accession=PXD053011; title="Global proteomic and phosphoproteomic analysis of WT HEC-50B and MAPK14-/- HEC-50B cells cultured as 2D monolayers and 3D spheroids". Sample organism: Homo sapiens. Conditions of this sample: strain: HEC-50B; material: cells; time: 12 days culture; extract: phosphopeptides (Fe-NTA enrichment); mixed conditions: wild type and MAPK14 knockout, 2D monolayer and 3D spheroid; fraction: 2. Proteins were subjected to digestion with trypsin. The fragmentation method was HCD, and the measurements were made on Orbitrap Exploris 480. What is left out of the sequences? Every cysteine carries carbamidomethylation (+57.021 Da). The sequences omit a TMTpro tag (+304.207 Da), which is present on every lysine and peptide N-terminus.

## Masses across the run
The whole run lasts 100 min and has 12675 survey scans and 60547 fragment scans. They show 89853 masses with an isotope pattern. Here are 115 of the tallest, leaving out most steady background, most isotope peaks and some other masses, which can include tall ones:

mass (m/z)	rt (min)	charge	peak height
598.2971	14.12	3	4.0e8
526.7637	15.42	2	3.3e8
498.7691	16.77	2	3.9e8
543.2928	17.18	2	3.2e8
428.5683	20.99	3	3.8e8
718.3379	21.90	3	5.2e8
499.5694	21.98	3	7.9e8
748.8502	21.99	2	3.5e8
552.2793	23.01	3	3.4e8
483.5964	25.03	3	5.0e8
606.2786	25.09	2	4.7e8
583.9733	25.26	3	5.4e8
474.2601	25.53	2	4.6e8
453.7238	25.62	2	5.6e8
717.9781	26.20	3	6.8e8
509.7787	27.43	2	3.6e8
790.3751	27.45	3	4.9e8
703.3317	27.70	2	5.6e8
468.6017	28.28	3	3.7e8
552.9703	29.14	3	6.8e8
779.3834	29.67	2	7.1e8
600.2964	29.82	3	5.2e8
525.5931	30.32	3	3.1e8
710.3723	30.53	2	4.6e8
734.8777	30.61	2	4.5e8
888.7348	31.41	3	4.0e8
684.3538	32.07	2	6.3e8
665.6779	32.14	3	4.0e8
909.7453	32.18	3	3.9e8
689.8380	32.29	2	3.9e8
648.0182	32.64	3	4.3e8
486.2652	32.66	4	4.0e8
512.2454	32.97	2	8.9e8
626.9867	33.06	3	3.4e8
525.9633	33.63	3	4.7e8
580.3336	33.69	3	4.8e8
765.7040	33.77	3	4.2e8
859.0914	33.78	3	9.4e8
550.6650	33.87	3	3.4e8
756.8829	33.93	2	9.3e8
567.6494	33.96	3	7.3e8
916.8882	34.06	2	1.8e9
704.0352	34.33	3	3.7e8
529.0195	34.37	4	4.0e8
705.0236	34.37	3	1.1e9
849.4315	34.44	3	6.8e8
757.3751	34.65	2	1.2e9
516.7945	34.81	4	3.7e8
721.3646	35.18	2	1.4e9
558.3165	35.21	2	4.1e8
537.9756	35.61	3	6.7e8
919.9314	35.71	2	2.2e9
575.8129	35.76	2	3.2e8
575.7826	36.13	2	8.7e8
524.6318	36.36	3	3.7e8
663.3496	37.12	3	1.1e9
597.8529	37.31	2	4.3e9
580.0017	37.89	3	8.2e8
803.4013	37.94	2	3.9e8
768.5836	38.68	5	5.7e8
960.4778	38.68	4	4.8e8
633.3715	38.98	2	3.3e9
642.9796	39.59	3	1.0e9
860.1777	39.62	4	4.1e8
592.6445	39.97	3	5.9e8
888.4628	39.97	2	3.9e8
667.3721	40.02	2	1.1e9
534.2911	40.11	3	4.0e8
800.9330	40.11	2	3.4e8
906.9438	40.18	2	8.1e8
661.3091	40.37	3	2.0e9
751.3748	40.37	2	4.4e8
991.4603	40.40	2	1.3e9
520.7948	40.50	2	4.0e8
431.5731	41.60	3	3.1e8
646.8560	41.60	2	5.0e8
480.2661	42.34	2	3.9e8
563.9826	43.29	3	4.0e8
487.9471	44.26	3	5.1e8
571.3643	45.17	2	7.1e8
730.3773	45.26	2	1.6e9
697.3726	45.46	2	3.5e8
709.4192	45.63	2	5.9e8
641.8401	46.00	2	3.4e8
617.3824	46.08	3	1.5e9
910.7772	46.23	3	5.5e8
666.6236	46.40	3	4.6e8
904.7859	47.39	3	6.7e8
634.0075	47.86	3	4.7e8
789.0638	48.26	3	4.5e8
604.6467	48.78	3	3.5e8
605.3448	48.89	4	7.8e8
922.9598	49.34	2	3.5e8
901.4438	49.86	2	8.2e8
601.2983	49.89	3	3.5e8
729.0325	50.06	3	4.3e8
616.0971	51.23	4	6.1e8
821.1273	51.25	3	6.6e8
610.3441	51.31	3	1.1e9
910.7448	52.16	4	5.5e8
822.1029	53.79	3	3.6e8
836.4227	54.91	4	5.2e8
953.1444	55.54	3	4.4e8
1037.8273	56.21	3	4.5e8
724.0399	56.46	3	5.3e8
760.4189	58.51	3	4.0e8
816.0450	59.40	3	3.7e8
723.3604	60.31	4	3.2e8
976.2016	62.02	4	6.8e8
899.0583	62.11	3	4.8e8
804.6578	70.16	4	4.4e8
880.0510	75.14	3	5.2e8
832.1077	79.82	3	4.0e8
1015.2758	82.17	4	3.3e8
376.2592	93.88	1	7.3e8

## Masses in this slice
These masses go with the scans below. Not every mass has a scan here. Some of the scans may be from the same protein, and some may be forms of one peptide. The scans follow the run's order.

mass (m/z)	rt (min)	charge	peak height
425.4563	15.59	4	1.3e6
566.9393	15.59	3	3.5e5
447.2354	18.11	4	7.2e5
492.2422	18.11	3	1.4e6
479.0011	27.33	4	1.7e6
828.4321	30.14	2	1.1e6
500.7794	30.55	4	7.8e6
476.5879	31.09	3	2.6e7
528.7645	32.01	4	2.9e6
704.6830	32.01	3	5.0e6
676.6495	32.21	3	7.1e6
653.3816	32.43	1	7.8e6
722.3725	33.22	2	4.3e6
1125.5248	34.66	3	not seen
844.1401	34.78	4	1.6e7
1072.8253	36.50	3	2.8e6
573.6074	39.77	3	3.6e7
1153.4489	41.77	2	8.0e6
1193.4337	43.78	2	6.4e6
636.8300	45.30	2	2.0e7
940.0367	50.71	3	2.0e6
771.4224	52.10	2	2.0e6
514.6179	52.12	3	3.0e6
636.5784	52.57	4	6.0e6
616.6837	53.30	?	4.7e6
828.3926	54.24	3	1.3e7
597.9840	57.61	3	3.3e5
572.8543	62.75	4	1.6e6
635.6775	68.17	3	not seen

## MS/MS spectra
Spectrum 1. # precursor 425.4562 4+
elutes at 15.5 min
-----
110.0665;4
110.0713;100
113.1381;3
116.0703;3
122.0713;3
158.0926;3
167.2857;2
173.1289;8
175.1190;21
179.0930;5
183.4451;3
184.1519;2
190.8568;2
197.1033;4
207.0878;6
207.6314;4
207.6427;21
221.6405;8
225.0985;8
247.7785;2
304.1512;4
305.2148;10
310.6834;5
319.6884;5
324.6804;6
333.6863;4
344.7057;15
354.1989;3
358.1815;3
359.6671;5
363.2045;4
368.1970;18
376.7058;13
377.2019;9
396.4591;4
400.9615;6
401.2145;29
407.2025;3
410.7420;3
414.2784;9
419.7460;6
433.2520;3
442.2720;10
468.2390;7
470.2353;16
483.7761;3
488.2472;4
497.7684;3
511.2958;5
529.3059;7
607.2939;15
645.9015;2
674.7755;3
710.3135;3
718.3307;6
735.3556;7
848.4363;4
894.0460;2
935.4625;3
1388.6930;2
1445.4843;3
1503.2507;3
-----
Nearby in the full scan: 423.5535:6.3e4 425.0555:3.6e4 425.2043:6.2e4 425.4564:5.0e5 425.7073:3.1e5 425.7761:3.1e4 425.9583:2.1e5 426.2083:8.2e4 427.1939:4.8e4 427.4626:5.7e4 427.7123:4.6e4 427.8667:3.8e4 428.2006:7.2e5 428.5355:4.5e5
Peak identities:
175.12: y1 +R
401.21: y3 +PE
442.27: b1 +H
221.64: b1^2
529.31: b2 +S
333.69: b3^2 +H
377.20: b4^2 +S
497.77: b6^2 +IQ
158.09: y1-NH3
470.24: y4-H3PO4
607.29: y5-H3PO4
304.15: y5-H3PO4^2
735.36: y6-H3PO4
848.44: y7-H3PO4
935.46: y8-H3PO4
468.24: y8-H3PO4^2
511.30: b2-H2O
324.68: b3-H2O^2
368.20: b4-H2O^2
414.28: a1
400.96: precursor-H3PO4^4
197.10: internal SH-CO
207.09: internal SH-H2O
225.10: internal SH
110.07: immonium H
305.21: whole tag
What it could be:
1. HSHSIQHS(+79.97)PER (very high)

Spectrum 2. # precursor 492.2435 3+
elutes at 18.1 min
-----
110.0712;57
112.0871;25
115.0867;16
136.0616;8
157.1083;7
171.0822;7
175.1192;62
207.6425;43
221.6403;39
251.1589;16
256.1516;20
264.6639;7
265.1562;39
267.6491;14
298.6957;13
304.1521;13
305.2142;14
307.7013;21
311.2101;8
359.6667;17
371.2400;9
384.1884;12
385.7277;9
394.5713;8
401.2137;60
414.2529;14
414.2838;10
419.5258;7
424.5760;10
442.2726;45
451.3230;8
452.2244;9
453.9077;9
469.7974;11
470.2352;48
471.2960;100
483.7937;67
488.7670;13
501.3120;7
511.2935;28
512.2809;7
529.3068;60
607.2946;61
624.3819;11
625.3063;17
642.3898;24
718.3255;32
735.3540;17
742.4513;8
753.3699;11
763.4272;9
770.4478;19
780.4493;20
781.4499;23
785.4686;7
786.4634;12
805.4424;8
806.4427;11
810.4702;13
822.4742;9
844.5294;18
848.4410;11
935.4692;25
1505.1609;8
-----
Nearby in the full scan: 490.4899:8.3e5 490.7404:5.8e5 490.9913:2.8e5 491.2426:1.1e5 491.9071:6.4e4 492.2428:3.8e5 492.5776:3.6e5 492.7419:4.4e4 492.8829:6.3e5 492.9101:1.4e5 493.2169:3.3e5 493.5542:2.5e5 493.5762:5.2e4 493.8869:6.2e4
Relative to scan 1, this peptide measures about 224.09 Da lighter. The peaks in common include that scan's b1, b1^2, b2, y1 and y3. Shifted by that mass, divided by the ion's charge: scan 1's b4^2 to 265.16 (b2^2 here), b6^2 to 385.73 (b4^2 here).
Peak identities:
175.12: y1 +R
401.21: y3 +PE
442.27: b1 +H
221.64: b1^2
529.31: b2 +S
265.16: b2^2
642.39: b3 +I
770.45: b4 +Q
385.73: b4^2
157.11: y1-H2O
384.19: y3-NH3
470.24: y4-H3PO4
607.29: y5-H3PO4
304.15: y5-H3PO4^2
735.35: y6-H3PO4
848.44: y7-H3PO4
935.47: y8-H3PO4
511.29: b2-H2O
256.15: b2-H2O^2
624.38: b3-H2O
488.77: b6-H3PO4^2
501.31: a2
742.45: a4
110.07: immonium H
112.09: immonium R-NH3
305.21: whole tag
What it could be:
1. HSIQHS(+79.97)PER (very high)

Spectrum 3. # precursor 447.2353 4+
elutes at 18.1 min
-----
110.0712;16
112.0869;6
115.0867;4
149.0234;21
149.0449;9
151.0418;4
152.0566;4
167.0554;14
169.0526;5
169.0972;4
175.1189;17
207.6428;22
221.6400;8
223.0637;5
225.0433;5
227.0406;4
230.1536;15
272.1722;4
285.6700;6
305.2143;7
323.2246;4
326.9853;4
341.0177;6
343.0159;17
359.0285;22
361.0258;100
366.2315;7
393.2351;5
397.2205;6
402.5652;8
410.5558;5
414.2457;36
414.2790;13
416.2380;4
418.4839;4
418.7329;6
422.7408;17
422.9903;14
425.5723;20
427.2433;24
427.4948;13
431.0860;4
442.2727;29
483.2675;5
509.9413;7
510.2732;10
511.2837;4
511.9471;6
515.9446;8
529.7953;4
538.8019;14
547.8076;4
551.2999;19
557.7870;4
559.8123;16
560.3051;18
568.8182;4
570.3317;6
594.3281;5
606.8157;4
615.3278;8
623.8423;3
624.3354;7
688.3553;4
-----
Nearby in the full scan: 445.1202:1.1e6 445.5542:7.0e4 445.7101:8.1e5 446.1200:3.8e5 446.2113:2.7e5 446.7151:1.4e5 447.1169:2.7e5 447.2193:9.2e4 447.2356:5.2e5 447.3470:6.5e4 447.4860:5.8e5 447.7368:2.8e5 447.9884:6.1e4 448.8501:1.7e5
Peak identities:
175.12: y1 +R
414.25: y4 +PAA
442.27: b1 +H
221.64: b1^2
570.33: b2 +Q
285.67: b2^2
402.57: b7^3
397.22: y4-NH3
483.27: y5-H3PO4
511.28: y9-H3PO4^2
559.81: y10-H3PO4^2
623.84: y11-H3PO4^2
414.28: a1
422.74: precursor-H3PO4^4
110.07: immonium H
112.09: immonium R-NH3
305.21: whole tag
422.99: precursor-H3PO4^4 isotope
What it could be:
1. HQPERPRS(+79.97)PAAR (very high)

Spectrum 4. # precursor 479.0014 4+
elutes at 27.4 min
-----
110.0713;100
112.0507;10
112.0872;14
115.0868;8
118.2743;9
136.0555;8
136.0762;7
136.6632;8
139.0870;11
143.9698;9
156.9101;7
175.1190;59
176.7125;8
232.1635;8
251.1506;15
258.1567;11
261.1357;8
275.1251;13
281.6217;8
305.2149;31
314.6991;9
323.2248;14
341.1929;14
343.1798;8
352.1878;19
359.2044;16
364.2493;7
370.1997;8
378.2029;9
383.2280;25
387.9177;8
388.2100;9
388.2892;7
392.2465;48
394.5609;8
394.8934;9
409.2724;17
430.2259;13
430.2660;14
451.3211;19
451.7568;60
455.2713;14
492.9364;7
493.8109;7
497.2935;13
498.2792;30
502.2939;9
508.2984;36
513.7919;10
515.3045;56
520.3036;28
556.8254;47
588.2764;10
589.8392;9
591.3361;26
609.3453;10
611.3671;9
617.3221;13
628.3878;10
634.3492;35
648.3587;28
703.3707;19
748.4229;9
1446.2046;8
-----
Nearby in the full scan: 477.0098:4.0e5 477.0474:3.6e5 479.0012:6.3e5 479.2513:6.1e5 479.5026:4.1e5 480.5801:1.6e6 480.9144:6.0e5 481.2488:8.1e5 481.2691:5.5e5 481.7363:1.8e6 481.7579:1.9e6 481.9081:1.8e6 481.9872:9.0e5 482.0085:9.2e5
Peak identities:
175.12: y1 +R
515.30: y4 +PSR
258.16: y4^2
628.39: y5 +I
314.70: y5^2
383.23: y6^2 +H
451.76: y7^2 +H
508.30: y8^2 +I
556.83: y9^2 +P
392.25: b1 +S
520.30: b2 +Q
634.35: b3 +N
497.29: y4-H2O
498.28: y4-NH3
611.37: y5-NH3
748.42: y6-NH3
591.34: y10-H3PO4^2
648.36: y11-H3PO4^2
502.29: b2-H2O
617.32: b3-NH3
703.37: b4-H3PO4
364.25: a1
251.15: internal IH
275.13: internal HH
341.19: internal PSR
388.21: internal IHH
110.07: immonium H
112.09: immonium R-NH3
305.21: whole tag
What it could be:
1. SQNS(+79.97)PIHHIPSRR (very high)

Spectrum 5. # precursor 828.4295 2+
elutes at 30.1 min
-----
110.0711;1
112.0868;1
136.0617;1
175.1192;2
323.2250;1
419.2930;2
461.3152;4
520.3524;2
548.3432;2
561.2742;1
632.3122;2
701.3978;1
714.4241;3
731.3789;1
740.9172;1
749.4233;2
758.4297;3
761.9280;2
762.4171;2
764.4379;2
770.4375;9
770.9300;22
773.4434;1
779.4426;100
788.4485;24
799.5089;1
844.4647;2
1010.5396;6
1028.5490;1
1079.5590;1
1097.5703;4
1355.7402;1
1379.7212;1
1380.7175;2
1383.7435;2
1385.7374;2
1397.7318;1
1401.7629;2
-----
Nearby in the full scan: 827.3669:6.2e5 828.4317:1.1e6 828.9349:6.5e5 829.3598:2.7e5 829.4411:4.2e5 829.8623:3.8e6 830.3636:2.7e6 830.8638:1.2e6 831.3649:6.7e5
Peak identities:
175.12: y1 +R
561.27: y5
632.31: y6 +A
731.38: y7 +V
844.46: y8 +I
1028.55: y10 +PS
461.32: b1 +R
1010.54: y10-H2O
1097.57: y11-H3PO4
714.42: b4-H3PO4
779.44: precursor-H3PO4^2
112.09: immonium R-NH3
What it could be:
1. RS(+79.97)PSIVASNQGR (moderate)
2. RSPS(+79.97)IVASNQGR (very low)
Same sequence; the site is what is uncertain.

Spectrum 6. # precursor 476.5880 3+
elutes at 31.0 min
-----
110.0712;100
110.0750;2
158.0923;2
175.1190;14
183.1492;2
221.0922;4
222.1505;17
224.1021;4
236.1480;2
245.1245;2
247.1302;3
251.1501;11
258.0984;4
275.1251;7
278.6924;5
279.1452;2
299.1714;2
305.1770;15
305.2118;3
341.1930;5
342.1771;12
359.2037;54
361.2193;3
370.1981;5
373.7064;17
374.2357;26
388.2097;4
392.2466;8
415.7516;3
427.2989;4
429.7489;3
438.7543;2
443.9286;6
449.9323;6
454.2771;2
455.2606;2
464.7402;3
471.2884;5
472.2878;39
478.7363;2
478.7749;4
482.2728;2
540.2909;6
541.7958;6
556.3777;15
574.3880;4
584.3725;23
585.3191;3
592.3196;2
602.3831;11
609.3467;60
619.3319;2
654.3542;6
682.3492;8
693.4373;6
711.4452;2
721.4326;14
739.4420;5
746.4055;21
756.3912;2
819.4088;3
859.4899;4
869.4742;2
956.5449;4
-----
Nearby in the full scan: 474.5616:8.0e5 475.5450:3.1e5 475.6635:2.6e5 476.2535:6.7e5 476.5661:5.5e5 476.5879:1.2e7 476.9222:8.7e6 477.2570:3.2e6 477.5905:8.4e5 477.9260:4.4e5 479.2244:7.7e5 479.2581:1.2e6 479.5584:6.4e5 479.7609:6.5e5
Peak identities:
175.12: y1 +R
359.20: y3 +PS
472.29: y4 +I
609.35: y5 +H
305.18: y5^2
746.41: y6 +H
373.71: y6^2
859.49: y7 +I
956.54: y8 +P
478.77: y8^2
682.35: b3 +S(+79.97)PI
819.41: b4 +H
478.74: b5^2 +H
158.09: y1-NH3
245.12: y2-NH3
341.19: y3-H2O
342.18: y3-NH3
454.28: y4-H2O
455.26: y4-NH3
592.32: y5-NH3
471.29: b2-H3PO4
584.37: b3-H3PO4
721.43: b4-H3PO4
361.22: b4-H3PO4^2
429.75: b5-H3PO4^2
654.35: a3
443.93: precursor-H3PO4^3
247.13: internal HH-CO
251.15: internal IH
275.13: internal HH
388.21: internal IHH
110.07: immonium H
305.21: whole tag
What it could be:
1. S(+79.97)PIHHIPSR (very high)

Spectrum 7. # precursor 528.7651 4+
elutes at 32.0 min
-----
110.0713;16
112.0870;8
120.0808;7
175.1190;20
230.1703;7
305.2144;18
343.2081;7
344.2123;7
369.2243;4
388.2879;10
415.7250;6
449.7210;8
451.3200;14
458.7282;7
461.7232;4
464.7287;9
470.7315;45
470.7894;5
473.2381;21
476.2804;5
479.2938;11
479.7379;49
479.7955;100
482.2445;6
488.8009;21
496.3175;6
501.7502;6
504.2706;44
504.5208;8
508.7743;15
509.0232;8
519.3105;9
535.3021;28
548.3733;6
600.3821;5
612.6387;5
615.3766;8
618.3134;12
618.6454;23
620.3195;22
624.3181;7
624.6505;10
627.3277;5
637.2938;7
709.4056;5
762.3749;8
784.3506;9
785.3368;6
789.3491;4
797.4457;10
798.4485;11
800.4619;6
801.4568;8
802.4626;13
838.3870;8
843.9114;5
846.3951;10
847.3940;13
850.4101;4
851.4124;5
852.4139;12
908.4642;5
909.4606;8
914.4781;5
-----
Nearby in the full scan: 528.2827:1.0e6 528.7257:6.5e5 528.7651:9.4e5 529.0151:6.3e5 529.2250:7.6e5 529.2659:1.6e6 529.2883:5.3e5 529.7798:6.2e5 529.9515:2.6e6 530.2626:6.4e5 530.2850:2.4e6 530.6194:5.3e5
Peak identities:
451.32: y1 +K
709.41: y3 +EE
535.30: y6^2 +GFR
476.28: b2 +GN
627.33: y8-H3PO4^2
415.73: b5-H3PO4^2
473.24: b6-H3PO4^2
501.75: b7-H3PO4^2
504.27: precursor-H3PO4^4
112.09: immonium R-NH3
120.08: immonium F
305.21: whole tag
504.52: precursor-H3PO4^4 isotope
What it could be:
1. GNRES(+79.97)DGFREEK (very high)

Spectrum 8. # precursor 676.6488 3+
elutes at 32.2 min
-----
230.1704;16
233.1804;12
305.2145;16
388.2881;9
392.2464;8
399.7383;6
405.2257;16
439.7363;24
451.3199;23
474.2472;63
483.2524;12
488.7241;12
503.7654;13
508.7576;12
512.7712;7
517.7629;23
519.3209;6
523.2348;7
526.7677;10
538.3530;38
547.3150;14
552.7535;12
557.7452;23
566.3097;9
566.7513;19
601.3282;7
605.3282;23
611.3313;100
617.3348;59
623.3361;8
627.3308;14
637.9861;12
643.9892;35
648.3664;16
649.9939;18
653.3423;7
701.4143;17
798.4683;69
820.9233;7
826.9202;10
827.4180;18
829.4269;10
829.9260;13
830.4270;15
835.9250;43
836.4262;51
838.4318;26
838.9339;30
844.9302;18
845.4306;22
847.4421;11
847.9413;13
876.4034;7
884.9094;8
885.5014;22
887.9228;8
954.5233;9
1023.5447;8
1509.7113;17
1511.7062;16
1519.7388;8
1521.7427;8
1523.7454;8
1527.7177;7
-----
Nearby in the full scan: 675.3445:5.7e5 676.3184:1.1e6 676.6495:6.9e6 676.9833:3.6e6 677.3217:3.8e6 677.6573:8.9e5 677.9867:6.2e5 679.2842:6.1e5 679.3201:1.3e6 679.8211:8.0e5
Peak identities:
451.32: y1 +K
538.35: y2 +S
701.41: y3 +Y
798.47: y4 +P
399.74: y4^2
885.50: y5 +S
392.25: b1 +S
566.31: b3 +SS
653.34: b4 +S
405.23: b5^2 +R
488.72: b6^2 +S(+79.97)
954.52: y6-H3PO4
439.74: b6-H3PO4^2
523.23: b7-H3PO4^2
566.75: b8-H3PO4^2
643.99: precursor-H3PO4^3
305.21: whole tag
What it could be:
1. SSSSRS(+79.97)S(+79.97)SPYSK (moderate)
2. SSSSRS(+79.97)SS(+79.97)PYSK (very low)
Same sequence; the site is what is uncertain.

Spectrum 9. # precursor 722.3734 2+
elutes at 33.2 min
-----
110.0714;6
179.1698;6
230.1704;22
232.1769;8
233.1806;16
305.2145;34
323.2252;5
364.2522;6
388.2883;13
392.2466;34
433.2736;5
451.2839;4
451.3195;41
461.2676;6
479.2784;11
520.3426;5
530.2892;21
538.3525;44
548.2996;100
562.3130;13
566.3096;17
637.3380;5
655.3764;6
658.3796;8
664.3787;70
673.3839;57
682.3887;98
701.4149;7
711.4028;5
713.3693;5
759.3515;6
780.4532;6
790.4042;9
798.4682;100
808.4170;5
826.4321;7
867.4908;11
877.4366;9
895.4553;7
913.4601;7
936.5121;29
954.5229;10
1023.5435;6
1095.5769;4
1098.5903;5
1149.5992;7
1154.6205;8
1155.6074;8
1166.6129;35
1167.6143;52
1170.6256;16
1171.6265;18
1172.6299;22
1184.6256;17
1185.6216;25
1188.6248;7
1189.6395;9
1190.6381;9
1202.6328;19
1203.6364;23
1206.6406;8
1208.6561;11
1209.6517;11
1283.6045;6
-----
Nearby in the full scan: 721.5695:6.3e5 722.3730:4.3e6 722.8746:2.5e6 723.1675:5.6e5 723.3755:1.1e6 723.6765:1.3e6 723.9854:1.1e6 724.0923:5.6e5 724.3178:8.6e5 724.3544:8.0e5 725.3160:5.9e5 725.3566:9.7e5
Peak identities:
451.32: y1 +K
538.35: y2 +S
701.41: y3 +Y
798.47: y4 +P
392.25: b1 +S
479.28: b2 +S
520.34: y2-H2O
780.45: y4-H2O
867.49: y5-H3PO4
954.52: y6-H3PO4
461.27: b2-H2O
548.30: b3-H3PO4
808.42: b5-H3PO4
895.46: b6-H3PO4
364.25: a1
451.28: a2
673.38: precursor-H3PO4^2
713.37: precursor-H2O^2
305.21: whole tag
What it could be:
1. SSS(+79.97)PYSK (very high)

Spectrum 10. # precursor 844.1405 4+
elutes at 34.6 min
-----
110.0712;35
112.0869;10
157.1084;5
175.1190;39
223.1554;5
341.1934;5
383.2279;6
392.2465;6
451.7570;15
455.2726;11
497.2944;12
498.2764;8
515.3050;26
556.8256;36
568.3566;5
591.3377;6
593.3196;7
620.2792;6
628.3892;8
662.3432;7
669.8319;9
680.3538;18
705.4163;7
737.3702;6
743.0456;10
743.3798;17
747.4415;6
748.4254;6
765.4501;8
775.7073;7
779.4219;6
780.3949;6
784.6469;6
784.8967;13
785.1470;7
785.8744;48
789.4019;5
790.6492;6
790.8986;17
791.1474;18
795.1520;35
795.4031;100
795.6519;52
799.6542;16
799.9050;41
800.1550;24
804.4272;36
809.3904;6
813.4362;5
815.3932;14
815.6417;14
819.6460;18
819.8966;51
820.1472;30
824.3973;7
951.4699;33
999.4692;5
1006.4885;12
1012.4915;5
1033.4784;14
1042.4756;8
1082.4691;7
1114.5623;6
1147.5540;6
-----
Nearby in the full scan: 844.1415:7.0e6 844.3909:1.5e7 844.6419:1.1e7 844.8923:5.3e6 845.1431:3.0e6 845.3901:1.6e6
Compared with scan 4, this peptide measures about 1460.56 Da heavier. Recurring here: scan 4's b1, y1, y4, y5, y6^2, y7^2 and y9^2.
Peak identities:
175.12: y1 +R
515.31: y4 +PSR
628.39: y5 +I
765.45: y6 +H
383.23: y6^2
451.76: y7^2 +H
556.83: y9^2 +PI
813.44: y14^2
392.25: b1 +S
593.32: b4 +GSG
680.35: b5 +S
779.42: b6 +V
951.47: b8 +GN(+0.98)
157.11: y1-H2O
497.29: y4-H2O
498.28: y4-NH3
747.44: y6-H2O
748.43: y6-NH3
591.34: y10-H2O^2
804.43: y14-H2O^2
662.34: b5-H2O
1082.47: b19-H3PO4^2
819.65: precursor-H3PO4^4
341.19: internal PSR
110.07: immonium H
112.09: immonium R-NH3
819.90: precursor-H3PO4^4 isotope
820.15: precursor-H3PO4^4 2nd isotope
What it could be:
1. SGSGSVGN(+0.98)GS(+79.97)S(+79.97)RYSPSQNSPIHHIPSRR (moderate)
2. SGSGSVGNGSSRYS(+79.97)PSQNS(+79.97)PIHHIPSRR at M+1 (very low)

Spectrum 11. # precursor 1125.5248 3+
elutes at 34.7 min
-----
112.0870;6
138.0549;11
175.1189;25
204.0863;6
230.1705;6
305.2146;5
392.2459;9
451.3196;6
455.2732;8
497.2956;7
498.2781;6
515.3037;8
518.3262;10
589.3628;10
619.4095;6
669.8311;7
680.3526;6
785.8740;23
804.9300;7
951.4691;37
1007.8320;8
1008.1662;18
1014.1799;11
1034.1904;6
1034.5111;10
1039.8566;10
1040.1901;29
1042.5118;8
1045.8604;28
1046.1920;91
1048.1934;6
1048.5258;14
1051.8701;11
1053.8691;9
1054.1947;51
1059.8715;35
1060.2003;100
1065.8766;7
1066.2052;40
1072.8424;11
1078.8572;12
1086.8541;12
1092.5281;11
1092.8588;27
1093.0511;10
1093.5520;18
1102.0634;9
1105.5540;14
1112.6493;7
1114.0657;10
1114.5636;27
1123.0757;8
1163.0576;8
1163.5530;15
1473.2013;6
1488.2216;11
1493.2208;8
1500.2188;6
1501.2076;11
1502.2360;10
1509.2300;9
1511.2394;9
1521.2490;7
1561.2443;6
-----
Peak identities:
175.12: y1 +R
515.30: y4 +PSR
1112.65: y9
392.25: b1 +S
680.35: b5
497.30: y4-H2O
498.28: y4-NH3
1163.06: y20-H3PO4^2
1163.55: b11-H2O
112.09: immonium R-NH3
305.21: whole tag
What it could be:
1. SGSGSVGNGSSRYS(+79.97)PSQNS(+79.97)PIHHIPSRR at M+2 (very low)
2. SGSGSVGNGS(+79.97)SRYSPSQNS(+79.97)PIHHIPSRR at M+2 (very low)
3. SGSGSVGNGSS(+79.97)RYSPSQNS(+79.97)PIHHIPSRR at M+2 (very low)
4. SGSGSVGNGSSRYSPS(+79.97)QNS(+79.97)PIHHIPSRR at M+2 (very low)
Same sequence; the site is what is uncertain.

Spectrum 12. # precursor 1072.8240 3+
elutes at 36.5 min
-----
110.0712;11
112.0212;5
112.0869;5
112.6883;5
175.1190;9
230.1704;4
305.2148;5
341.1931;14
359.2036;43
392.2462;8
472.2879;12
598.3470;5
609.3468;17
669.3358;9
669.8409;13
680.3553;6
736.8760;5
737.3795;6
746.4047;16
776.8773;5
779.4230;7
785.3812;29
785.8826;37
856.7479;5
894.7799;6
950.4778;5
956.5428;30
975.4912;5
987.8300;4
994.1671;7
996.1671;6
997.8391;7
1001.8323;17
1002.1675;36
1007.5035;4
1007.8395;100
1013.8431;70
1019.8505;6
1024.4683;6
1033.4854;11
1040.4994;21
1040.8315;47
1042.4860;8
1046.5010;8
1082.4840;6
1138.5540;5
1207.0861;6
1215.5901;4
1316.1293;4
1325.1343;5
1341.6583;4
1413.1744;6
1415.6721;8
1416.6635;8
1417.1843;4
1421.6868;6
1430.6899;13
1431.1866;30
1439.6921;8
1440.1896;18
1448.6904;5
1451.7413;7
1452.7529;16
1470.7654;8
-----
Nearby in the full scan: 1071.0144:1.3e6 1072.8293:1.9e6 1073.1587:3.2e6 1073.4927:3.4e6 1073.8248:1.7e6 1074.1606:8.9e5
Relative to scan 6, this peptide measures about 1788.71 Da heavier. The peaks in common include that scan's y1, y3, y4, y5, y6 and y8.
Peak identities:
175.12: y1 +R
359.20: y3 +PS
472.29: y4 +I
609.35: y5 +H
746.40: y6 +H
956.54: y8 +PI
392.25: b1 +S
680.36: b5
779.42: b6 +V
950.48: b8 +GN
1007.50: b9 +G
669.34: b12^2 +SSR
341.19: y3-H2O
1451.74: y13-H3PO4
785.38: b14-H3PO4^2
598.35: internal PIHHI
110.07: immonium H
112.09: immonium R-NH3
305.21: whole tag
669.84: b12^2 isotope
785.88: b14-H3PO4^2 isotope
What it could be:
1. SGSGSVGNGSSRYS(+79.97)PSQNS(+79.97)PIHHIPSR (moderate)
2. SGSGSVGNGSSRYS(+79.97)PS(+79.97)QNSPIHHIPSR (very low)
3. SGSGSVGNGSS(+79.97)RYSPSQNS(+79.97)PIHHIPSR (very low)
Same sequence; the site is what is uncertain.

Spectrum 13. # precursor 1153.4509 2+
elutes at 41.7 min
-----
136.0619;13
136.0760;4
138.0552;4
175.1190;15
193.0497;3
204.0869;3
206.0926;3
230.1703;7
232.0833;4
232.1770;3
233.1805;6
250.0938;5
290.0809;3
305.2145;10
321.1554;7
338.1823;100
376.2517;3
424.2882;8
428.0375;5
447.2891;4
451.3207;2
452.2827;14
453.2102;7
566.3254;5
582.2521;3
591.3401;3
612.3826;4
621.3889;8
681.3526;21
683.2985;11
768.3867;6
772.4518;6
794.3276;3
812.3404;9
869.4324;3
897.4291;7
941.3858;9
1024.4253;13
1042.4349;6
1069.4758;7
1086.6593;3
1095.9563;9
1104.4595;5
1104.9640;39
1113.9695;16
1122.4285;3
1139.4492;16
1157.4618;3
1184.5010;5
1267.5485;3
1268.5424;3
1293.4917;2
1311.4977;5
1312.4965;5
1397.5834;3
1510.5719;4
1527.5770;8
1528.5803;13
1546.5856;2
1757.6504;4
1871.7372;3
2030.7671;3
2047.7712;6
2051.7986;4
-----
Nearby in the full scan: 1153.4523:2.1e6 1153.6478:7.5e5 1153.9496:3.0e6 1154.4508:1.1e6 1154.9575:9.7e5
Peak identities:
175.12: y1 +R
338.18: y2 +Y
453.21: y3 +D
582.25: y4 +E
683.30: y5 +T
812.34: y6 +E
941.39: y7 +E
452.28: b1 +F
566.33: b2 +N
681.35: b3 +D
768.39: b4 +S
897.43: b5 +E
1069.48: b7 +GD
1184.50: b8 +D
321.16: y2-NH3
794.33: y6-H2O
1024.43: y8-H3PO4
1139.45: y9-H3PO4
1311.50: y11-H3PO4
1527.58: y13-H3PO4
1267.55: b9-H3PO4
424.29: a1
869.43: a5
1104.46: precursor-H3PO4^2
136.08: immonium Y
305.21: whole tag
1268.54: b9-H3PO4 isotope
1312.50: y11-H3PO4 isotope
1528.58: y13-H3PO4 isotope
What it could be:
1. FNDSEGDDT(+79.97)EETEDYR (very high)

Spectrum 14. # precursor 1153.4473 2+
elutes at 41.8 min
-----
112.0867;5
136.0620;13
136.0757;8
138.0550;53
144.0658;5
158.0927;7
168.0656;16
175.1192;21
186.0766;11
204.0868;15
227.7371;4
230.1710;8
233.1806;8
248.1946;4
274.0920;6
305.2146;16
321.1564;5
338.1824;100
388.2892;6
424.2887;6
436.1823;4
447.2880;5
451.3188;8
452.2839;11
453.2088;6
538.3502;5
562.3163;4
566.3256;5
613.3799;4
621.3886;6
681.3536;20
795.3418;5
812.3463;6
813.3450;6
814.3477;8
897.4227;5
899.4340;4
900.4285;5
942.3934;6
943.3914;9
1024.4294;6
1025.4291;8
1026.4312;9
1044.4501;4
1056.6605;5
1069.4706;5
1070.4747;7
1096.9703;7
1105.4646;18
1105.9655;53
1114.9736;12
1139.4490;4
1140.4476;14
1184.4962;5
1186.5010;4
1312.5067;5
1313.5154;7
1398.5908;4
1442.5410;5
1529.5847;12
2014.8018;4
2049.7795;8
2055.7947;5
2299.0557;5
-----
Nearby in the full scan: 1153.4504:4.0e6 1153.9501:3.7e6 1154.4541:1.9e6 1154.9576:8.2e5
The same precursor as scan 13 and at about the same time. Shared peaks include scan 13's b3, b5, b7, b8, y1, y2, y3 and y6.
Peak identities:
175.12: y1 +R
338.18: y2 +Y
453.21: y3 +D
812.35: y6 +ETE
452.28: b1 +F
566.33: b2 +N
681.35: b3 +D
897.42: b5 +SE
1069.47: b7 +GD
1184.50: b8 +D
158.09: y1-NH3
321.16: y2-NH3
436.18: y3-NH3
1024.43: y8-H3PO4
1139.45: y9-H3PO4
424.29: a1
112.09: immonium R-NH3
136.08: immonium Y
305.21: whole tag
1025.43: y8-H3PO4 isotope
1026.43: y8-H3PO4 2nd isotope
What it could be:
1. FNDSEGDDT(+79.97)EETEDYR (high)
2. FNDSEGDDTEET(+79.97)EDYR (very low)
Same sequence; the site is what is uncertain.

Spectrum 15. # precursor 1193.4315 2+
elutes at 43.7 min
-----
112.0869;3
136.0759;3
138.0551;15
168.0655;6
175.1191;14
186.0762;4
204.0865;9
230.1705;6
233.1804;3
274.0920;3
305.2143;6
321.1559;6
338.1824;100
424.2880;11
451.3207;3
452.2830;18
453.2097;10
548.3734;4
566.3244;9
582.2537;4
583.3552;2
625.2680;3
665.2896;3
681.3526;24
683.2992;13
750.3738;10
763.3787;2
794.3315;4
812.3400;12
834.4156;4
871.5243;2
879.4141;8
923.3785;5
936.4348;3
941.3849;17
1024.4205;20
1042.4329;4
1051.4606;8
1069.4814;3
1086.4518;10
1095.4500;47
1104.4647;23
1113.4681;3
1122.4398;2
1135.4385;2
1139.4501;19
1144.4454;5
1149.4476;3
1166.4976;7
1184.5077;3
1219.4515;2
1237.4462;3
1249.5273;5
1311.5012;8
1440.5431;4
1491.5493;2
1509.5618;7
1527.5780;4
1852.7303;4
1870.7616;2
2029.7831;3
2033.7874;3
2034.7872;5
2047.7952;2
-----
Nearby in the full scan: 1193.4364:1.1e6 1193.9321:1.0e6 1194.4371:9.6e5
Compared with scan 13, this peptide measures about 79.96 Da heavier. Recurring here: that scan's b3, y1, y2, y3, y4, y5, y6 and y7. Moved by the same mass: scan 13's b7 to 1149.45.
Peak identities:
175.12: y1 +R
338.18: y2 +Y
453.21: y3 +D
582.25: y4 +E
683.30: y5 +T
812.34: y6 +E
941.38: y7 +E
452.28: b1 +F
566.32: b2 +N
681.35: b3 +D
1149.45: b7
321.16: y2-NH3
665.29: y5-H2O
794.33: y6-H2O
923.38: y7-H2O
1024.42: y8-H3PO4
1139.45: y9-H3PO4
1311.50: y11-H3PO4
1440.54: y12-H3PO4
750.37: b4-H3PO4
879.41: b5-H3PO4
936.43: b6-H3PO4
1051.46: b7-H3PO4
1166.50: b8-H3PO4
424.29: a1
1144.45: precursor-H3PO4^2
112.09: immonium R-NH3
136.08: immonium Y
305.21: whole tag
What it could be:
1. FNDS(+79.97)EGDDT(+79.97)EETEDYR (very high)

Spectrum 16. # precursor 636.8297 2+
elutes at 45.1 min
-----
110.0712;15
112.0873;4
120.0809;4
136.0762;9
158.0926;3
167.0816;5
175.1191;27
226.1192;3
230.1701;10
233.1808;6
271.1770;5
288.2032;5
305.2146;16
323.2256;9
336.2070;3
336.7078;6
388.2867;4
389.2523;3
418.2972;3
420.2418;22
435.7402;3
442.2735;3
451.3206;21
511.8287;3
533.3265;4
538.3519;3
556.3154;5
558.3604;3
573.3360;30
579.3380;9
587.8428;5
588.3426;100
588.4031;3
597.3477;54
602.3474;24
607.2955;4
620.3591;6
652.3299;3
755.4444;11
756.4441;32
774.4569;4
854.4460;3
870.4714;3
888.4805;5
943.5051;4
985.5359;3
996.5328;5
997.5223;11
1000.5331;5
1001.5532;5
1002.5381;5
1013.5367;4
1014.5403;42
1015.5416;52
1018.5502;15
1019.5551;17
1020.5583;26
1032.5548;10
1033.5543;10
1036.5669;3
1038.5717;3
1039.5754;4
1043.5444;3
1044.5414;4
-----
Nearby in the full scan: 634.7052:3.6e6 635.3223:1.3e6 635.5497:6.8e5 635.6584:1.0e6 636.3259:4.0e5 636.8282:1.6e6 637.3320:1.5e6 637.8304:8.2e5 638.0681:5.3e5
Peak identities:
175.12: y1 +R
288.20: y2 +L
389.25: y3 +T
573.34: y5 +PS
420.24: b1 +D
533.33: b2 +I
158.09: y1-NH3
271.18: y2-NH3
556.32: y5-NH3
755.44: y7-H3PO4
602.35: b3-H3PO4
587.84: precursor-H3PO4^2
112.09: immonium R-NH3
305.21: whole tag
What it could be:
1. DIS(+79.97)PSTLR (very high)

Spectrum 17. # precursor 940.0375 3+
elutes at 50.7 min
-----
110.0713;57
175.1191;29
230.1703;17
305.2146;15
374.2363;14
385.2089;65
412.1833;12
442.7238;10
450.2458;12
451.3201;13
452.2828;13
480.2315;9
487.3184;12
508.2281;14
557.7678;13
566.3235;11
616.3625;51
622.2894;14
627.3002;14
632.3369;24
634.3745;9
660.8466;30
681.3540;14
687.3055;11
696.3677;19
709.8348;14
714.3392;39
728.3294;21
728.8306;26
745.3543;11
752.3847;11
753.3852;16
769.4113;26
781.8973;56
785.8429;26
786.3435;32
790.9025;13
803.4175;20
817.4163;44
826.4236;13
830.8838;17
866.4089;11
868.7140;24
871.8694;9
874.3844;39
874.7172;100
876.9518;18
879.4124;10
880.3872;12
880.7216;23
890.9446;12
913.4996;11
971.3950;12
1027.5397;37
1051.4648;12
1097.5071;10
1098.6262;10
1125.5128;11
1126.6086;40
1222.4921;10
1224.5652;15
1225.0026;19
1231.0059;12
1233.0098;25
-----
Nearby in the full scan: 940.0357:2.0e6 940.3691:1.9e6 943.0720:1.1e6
Peak identities:
175.12: y1 +R
450.25: y3 +QF
769.41: y5 +YR
385.21: y5^2
442.72: y6^2 +D
557.77: y8^2 +TE
622.29: y9^2 +E
452.28: b1 +F
566.32: b2 +N
681.35: b3 +D
752.38: y5-NH3
1097.51: y8-NH3
728.33: y11-H3PO4^2
785.84: y12-H3PO4^2
871.87: y14-H3PO4^2
879.41: b5-H3PO4
1051.46: b7-H3PO4
305.21: whole tag
728.83: y11-H3PO4^2 isotope
753.39: y5-NH3 isotope
786.34: y12-H3PO4^2 isotope
What it could be:
1. FNDS(+79.97)EGDDT(+79.97)EETEDYRQFR at M+1 (very high)

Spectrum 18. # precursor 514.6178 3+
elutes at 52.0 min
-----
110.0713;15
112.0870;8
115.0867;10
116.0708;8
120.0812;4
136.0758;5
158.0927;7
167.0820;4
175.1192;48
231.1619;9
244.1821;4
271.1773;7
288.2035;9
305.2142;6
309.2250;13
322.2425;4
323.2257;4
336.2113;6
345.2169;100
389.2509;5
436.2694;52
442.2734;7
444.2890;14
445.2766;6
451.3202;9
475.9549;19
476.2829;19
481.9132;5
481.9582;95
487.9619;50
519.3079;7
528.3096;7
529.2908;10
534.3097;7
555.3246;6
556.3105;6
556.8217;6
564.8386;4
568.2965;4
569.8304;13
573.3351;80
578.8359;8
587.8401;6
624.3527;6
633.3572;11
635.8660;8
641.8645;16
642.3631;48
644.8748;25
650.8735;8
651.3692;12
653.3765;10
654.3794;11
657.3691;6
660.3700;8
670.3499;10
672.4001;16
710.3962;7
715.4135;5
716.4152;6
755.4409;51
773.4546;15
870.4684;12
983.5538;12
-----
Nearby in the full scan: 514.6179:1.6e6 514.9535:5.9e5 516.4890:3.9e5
Compared with scan 16, this peptide measures about 269.19 Da heavier. The peaks in common include that scan's y1, y2, y3 and y5.
Peak identities:
175.12: y1 +R
288.20: y2 +L
389.25: y3 +T
476.28: y4 +S
573.34: y5 +P
231.16: b1^2 +R
345.22: b3^2 +ID
158.09: y1-NH3
271.18: y2-NH3
555.32: y5-H2O
556.31: y5-NH3
642.36: y6-H3PO4
755.44: y7-H3PO4
870.47: y8-H3PO4
983.55: y9-H3PO4
672.40: b3-NH3
336.21: b3-H2O^2
436.27: b5-H3PO4^2
528.31: b7-H3PO4^2
568.30: b7-H2O^2
578.84: b8-H3PO4^2
481.96: precursor-H3PO4^3
112.09: immonium R-NH3
305.21: whole tag
What it could be:
1. RIDIS(+79.97)PSTLR (very high)

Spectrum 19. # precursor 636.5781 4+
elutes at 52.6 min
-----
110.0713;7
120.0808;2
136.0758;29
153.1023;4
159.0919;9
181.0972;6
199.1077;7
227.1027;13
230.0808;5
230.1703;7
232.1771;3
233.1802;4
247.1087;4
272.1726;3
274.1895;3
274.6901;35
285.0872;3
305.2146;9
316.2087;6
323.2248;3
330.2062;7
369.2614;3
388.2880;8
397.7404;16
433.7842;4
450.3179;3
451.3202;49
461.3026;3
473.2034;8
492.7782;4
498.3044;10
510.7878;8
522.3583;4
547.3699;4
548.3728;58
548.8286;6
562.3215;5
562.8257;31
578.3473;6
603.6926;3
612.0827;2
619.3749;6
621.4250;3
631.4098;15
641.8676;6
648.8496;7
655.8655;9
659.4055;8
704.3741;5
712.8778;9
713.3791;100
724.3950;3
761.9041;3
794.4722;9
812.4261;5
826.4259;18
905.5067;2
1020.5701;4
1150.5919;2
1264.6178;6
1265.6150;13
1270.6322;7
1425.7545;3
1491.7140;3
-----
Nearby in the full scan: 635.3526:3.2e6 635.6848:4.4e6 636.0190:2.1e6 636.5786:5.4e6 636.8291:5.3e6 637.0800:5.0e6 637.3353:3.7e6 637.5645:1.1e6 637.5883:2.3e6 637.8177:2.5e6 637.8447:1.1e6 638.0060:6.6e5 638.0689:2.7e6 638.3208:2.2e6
Peak identities:
451.32: y1 +K
548.37: y2 +P
274.69: y2^2
369.26: b1^2 +K
433.78: b2^2 +E
498.30: b3^2 +E
562.83: b4^2 +E
655.87: b5^2 +W
1425.75: b6 +D
713.38: b6^2
761.90: b7^2 +P
826.43: b8^2 +E
631.41: y3-H3PO4
316.21: y3-H3PO4^2
794.47: y4-H3PO4
397.74: y4-H3PO4^2
1020.57: y6-H3PO4
510.79: y6-H3PO4^2
704.37: b6-H2O^2
612.08: precursor-H3PO4^4
199.11: internal PE-CO
227.10: internal PE
136.08: immonium Y
159.09: immonium W
305.21: whole tag
What it could be:
1. KEEEWDPEYT(+79.97)PK (very high)

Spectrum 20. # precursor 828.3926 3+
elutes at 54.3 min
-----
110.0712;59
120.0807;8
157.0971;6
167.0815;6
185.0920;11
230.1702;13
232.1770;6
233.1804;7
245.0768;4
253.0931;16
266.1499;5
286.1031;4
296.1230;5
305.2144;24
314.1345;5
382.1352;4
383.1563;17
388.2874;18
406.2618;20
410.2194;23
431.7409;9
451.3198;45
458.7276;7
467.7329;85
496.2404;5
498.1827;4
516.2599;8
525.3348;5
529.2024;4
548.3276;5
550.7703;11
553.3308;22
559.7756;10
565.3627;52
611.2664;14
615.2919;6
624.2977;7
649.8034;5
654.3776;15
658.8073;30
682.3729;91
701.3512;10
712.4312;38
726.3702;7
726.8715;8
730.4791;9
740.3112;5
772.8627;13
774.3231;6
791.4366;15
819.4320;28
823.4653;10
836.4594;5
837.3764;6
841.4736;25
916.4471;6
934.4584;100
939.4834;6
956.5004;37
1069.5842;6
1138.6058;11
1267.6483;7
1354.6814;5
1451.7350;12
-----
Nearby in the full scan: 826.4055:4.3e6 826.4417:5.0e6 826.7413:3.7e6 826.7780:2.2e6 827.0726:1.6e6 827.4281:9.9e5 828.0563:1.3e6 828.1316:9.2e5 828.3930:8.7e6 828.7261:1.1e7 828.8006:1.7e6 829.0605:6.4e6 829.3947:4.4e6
Peak identities:
451.32: y1 +K
565.36: y2 +N
712.43: y3 +F
841.47: y4 +E
956.50: y5 +D
1069.58: y6 +I
406.26: b1 +T
553.33: b2 +F
682.37: b3 +E
819.43: b4 +H
410.22: b4^2
934.46: b5 +D
467.73: b5^2
516.26: b6^2 +P
559.78: b7^2 +S
624.30: b8^2 +E
823.47: y4-H2O
1138.61: y7-H3PO4
1267.65: y8-H3PO4
1354.68: y9-H3PO4
1451.74: y10-H3PO4
726.37: y10-H3PO4^2
916.45: b5-H2O
458.73: b5-H2O^2
550.77: b7-H2O^2
615.29: b8-H2O^2
658.81: b9-H3PO4^2
772.86: b11-H3PO4^2
837.38: b12-H3PO4^2
525.33: a2
654.38: a3
791.44: a4
157.10: internal PS-CO
167.08: internal PS-H2O
185.09: internal PS
245.08: internal DE
253.09: internal HD
296.12: internal PSE-H2O
314.13: internal PSE
382.14: internal EHD
529.20: internal FEHD
110.07: immonium H
120.08: immonium F
305.21: whole tag
726.87: y10-H3PO4^2 isotope
What it could be:
1. TFEHDPSES(+79.97)IDEFNK (moderate)
2. TFEHDPS(+79.97)ESIDEFNK (very low)
Same sequence; the site is what is uncertain.

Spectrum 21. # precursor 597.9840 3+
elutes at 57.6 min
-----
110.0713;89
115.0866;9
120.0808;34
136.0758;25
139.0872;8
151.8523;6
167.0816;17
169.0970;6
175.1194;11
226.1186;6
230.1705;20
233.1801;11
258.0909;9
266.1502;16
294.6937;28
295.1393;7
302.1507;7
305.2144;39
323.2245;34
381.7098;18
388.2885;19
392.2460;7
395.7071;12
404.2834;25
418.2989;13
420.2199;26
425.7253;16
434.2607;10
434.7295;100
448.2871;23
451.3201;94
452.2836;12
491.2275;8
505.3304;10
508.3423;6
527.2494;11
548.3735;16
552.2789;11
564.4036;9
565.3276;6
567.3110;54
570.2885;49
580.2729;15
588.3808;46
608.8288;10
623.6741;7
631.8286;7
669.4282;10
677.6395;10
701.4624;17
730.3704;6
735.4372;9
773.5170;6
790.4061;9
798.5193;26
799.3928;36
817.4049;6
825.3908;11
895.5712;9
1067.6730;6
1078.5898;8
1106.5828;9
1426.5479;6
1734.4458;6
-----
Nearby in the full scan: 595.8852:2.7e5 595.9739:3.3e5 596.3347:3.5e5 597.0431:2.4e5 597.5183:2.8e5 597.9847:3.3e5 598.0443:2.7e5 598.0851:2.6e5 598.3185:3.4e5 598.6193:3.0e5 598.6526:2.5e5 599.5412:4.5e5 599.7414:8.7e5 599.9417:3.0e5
Peak identities:
451.32: y1 +K
588.38: y2 +H
294.69: y2^2
701.46: y3 +L
798.52: y4 +P
895.57: y5 +P
448.29: y5^2
452.28: b1 +F
567.31: b2 +D
730.37: b3 +Y
799.39: b4-H3PO4
1106.58: b7-H3PO4
565.33: precursor-H3PO4^3
110.07: immonium H
120.08: immonium F
136.08: immonium Y
305.21: whole tag
What it could be:
1. FDYS(+79.97)PPLHK (very high)

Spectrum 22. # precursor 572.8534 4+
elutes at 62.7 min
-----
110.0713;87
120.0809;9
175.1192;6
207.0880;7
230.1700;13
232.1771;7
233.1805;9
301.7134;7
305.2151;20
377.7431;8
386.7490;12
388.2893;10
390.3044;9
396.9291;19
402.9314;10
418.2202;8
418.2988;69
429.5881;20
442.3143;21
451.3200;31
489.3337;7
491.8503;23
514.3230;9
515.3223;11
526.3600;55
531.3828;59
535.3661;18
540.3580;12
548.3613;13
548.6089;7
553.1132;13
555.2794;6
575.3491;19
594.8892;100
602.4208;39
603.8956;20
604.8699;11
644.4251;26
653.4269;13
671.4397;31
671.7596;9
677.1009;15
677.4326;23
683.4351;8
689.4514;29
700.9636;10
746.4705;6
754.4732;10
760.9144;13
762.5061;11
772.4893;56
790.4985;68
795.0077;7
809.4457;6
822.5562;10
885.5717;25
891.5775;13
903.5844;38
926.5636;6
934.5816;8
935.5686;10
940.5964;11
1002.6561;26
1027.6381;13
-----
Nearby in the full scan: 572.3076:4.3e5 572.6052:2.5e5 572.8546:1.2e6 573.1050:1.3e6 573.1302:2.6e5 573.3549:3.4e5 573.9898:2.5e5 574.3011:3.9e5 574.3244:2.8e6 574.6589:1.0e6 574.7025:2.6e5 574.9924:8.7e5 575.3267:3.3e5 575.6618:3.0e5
Peak identities:
451.32: y1 +K
442.31: y2^2 +K
491.85: y3^2 +V
575.35: y4^2 +S(+79.97)
429.59: y5^3 +H
418.30: b1 +L
531.38: b2 +L
602.42: b3 +A
689.45: b4 +S
790.50: b5 +T
903.58: b6 +L
1002.66: b7 +V
526.36: y4-H3PO4^2
594.89: y5-H3PO4^2
644.43: y6-H3PO4^2
700.96: y7-H3PO4^2
795.01: y9-H3PO4^2
671.44: b4-H2O
772.49: b5-H2O
885.57: b6-H2O
604.87: b9-H3PO4^2
390.30: a1
762.51: a5
548.36: precursor-H3PO4^4
110.07: immonium H
305.22: whole tag
548.61: precursor-H3PO4^4 isotope
What it could be:
1. LLASTLVHS(+79.97)VKK (very high)

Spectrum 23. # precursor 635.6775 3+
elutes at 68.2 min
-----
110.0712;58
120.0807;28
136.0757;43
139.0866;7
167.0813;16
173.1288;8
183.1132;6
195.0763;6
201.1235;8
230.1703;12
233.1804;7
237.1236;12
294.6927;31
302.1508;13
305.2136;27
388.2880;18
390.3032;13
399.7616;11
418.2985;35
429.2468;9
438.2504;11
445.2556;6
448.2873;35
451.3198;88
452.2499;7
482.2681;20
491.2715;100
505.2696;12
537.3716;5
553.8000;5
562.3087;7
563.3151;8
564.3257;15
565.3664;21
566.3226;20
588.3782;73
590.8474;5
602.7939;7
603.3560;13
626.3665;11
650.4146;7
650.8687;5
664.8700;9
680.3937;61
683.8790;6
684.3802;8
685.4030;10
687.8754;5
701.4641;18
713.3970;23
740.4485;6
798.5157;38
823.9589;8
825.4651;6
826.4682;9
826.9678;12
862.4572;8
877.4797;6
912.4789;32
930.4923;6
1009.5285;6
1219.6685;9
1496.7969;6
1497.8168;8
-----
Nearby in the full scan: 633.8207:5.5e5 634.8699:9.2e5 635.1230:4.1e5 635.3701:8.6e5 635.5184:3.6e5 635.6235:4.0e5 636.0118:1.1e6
Relative to scan 21, the neutral mass is about 113.08 Da heavier. Shared peaks include scan 21's y1, y2, y2^2, y3, y4 and y5^2. Shifted by that mass: scan 21's b1 to 565.37 (b2 here), b2 to 680.39 (b3 here).
Peak identities:
451.32: y1 +K
588.38: y2 +H
294.69: y2^2
701.46: y3 +L
798.52: y4 +P
399.76: y4^2
448.29: y5^2 +P
418.30: b1 +L
565.37: b2 +F
680.39: b3 +D
564.33: y7-H3PO4^2
912.48: b5-H3PO4
1009.53: b6-H3PO4
1219.67: b8-H3PO4
390.30: a1
537.37: a2
445.26: internal PPLH
110.07: immonium H
120.08: immonium F
136.08: immonium Y
305.21: whole tag
What it could be:
1. LFDYS(+79.97)PPLHK (very high)

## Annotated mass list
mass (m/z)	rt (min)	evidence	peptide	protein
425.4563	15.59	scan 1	HSHSIQHS(+79.97)PER	BCLAF1
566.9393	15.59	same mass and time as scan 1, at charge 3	HSHSIQHS(+79.97)PER	BCLAF1
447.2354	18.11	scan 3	HQPERPRS(+79.97)PAAR	ZNF219
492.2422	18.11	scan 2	HSIQHS(+79.97)PER	BCLAF1
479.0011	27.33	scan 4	SQNS(+79.97)PIHHIPSRR	BCLAF1
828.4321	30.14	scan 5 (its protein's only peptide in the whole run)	RS(+79.97)PSIVASNQGR (site uncertain)	AFAP1L1 (rests on one peptide)
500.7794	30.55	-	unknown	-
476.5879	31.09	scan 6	S(+79.97)PIHHIPSR	BCLAF1
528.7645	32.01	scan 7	GNRES(+79.97)DGFREEK	BCLAF1
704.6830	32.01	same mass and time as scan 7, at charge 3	GNRES(+79.97)DGFREEK	BCLAF1
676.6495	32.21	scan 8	SSSSRS(+79.97)S(+79.97)SPYSK (site uncertain)	BCLAF1
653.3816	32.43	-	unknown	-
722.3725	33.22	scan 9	SSS(+79.97)PYSK	BCLAF1
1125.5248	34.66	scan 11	SGSGSVGNGSSRYS(+79.97)PSQNS(+79.97)PIHHIPSRR at M+2 (only a guess)	BCLAF1, if the peptide is right
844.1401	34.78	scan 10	SGSGSVGN(+0.98)GS(+79.97)S(+79.97)RYSPSQNSPIHHIPSRR (modification uncertain)	BCLAF1
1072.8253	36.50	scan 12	SGSGSVGNGSSRYS(+79.97)PSQNS(+79.97)PIHHIPSR (site uncertain)	BCLAF1
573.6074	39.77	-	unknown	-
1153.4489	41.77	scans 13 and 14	FNDSEGDDT(+79.97)EETEDYR	BCLAF1
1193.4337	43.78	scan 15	FNDS(+79.97)EGDDT(+79.97)EETEDYR	BCLAF1
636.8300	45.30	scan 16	DIS(+79.97)PSTLR	BCLAF1
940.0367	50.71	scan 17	FNDS(+79.97)EGDDT(+79.97)EETEDYRQFR at M+1	BCLAF1
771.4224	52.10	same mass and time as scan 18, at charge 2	RIDIS(+79.97)PSTLR	BCLAF1
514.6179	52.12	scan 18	RIDIS(+79.97)PSTLR	BCLAF1
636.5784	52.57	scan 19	KEEEWDPEYT(+79.97)PK	BCLAF1
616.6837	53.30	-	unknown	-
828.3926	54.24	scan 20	TFEHDPSES(+79.97)IDEFNK (site uncertain)	BCLAF1
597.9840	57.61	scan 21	FDYS(+79.97)PPLHK	BCLAF1
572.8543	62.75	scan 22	LLASTLVHS(+79.97)VKK	BCLAF1
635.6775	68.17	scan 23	LFDYS(+79.97)PPLHK	BCLAF1

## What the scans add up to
- Scans 1, 2, 4, 6, 7, 8, 9, 10, 12, 13, 14, 15, 16, 17, 18, 19, 20, 21, 22 and 23: 18 peptides of Bcl-2-associated transcription factor 1 (BCLAF1, Q9NYF8). These scans cover residues 141-152, 190-204, 261-299, 394-412, 446-457, 508-517, 570-581, 654-663 and 831-842 of its 920 residues. Scan 11 may belong here too.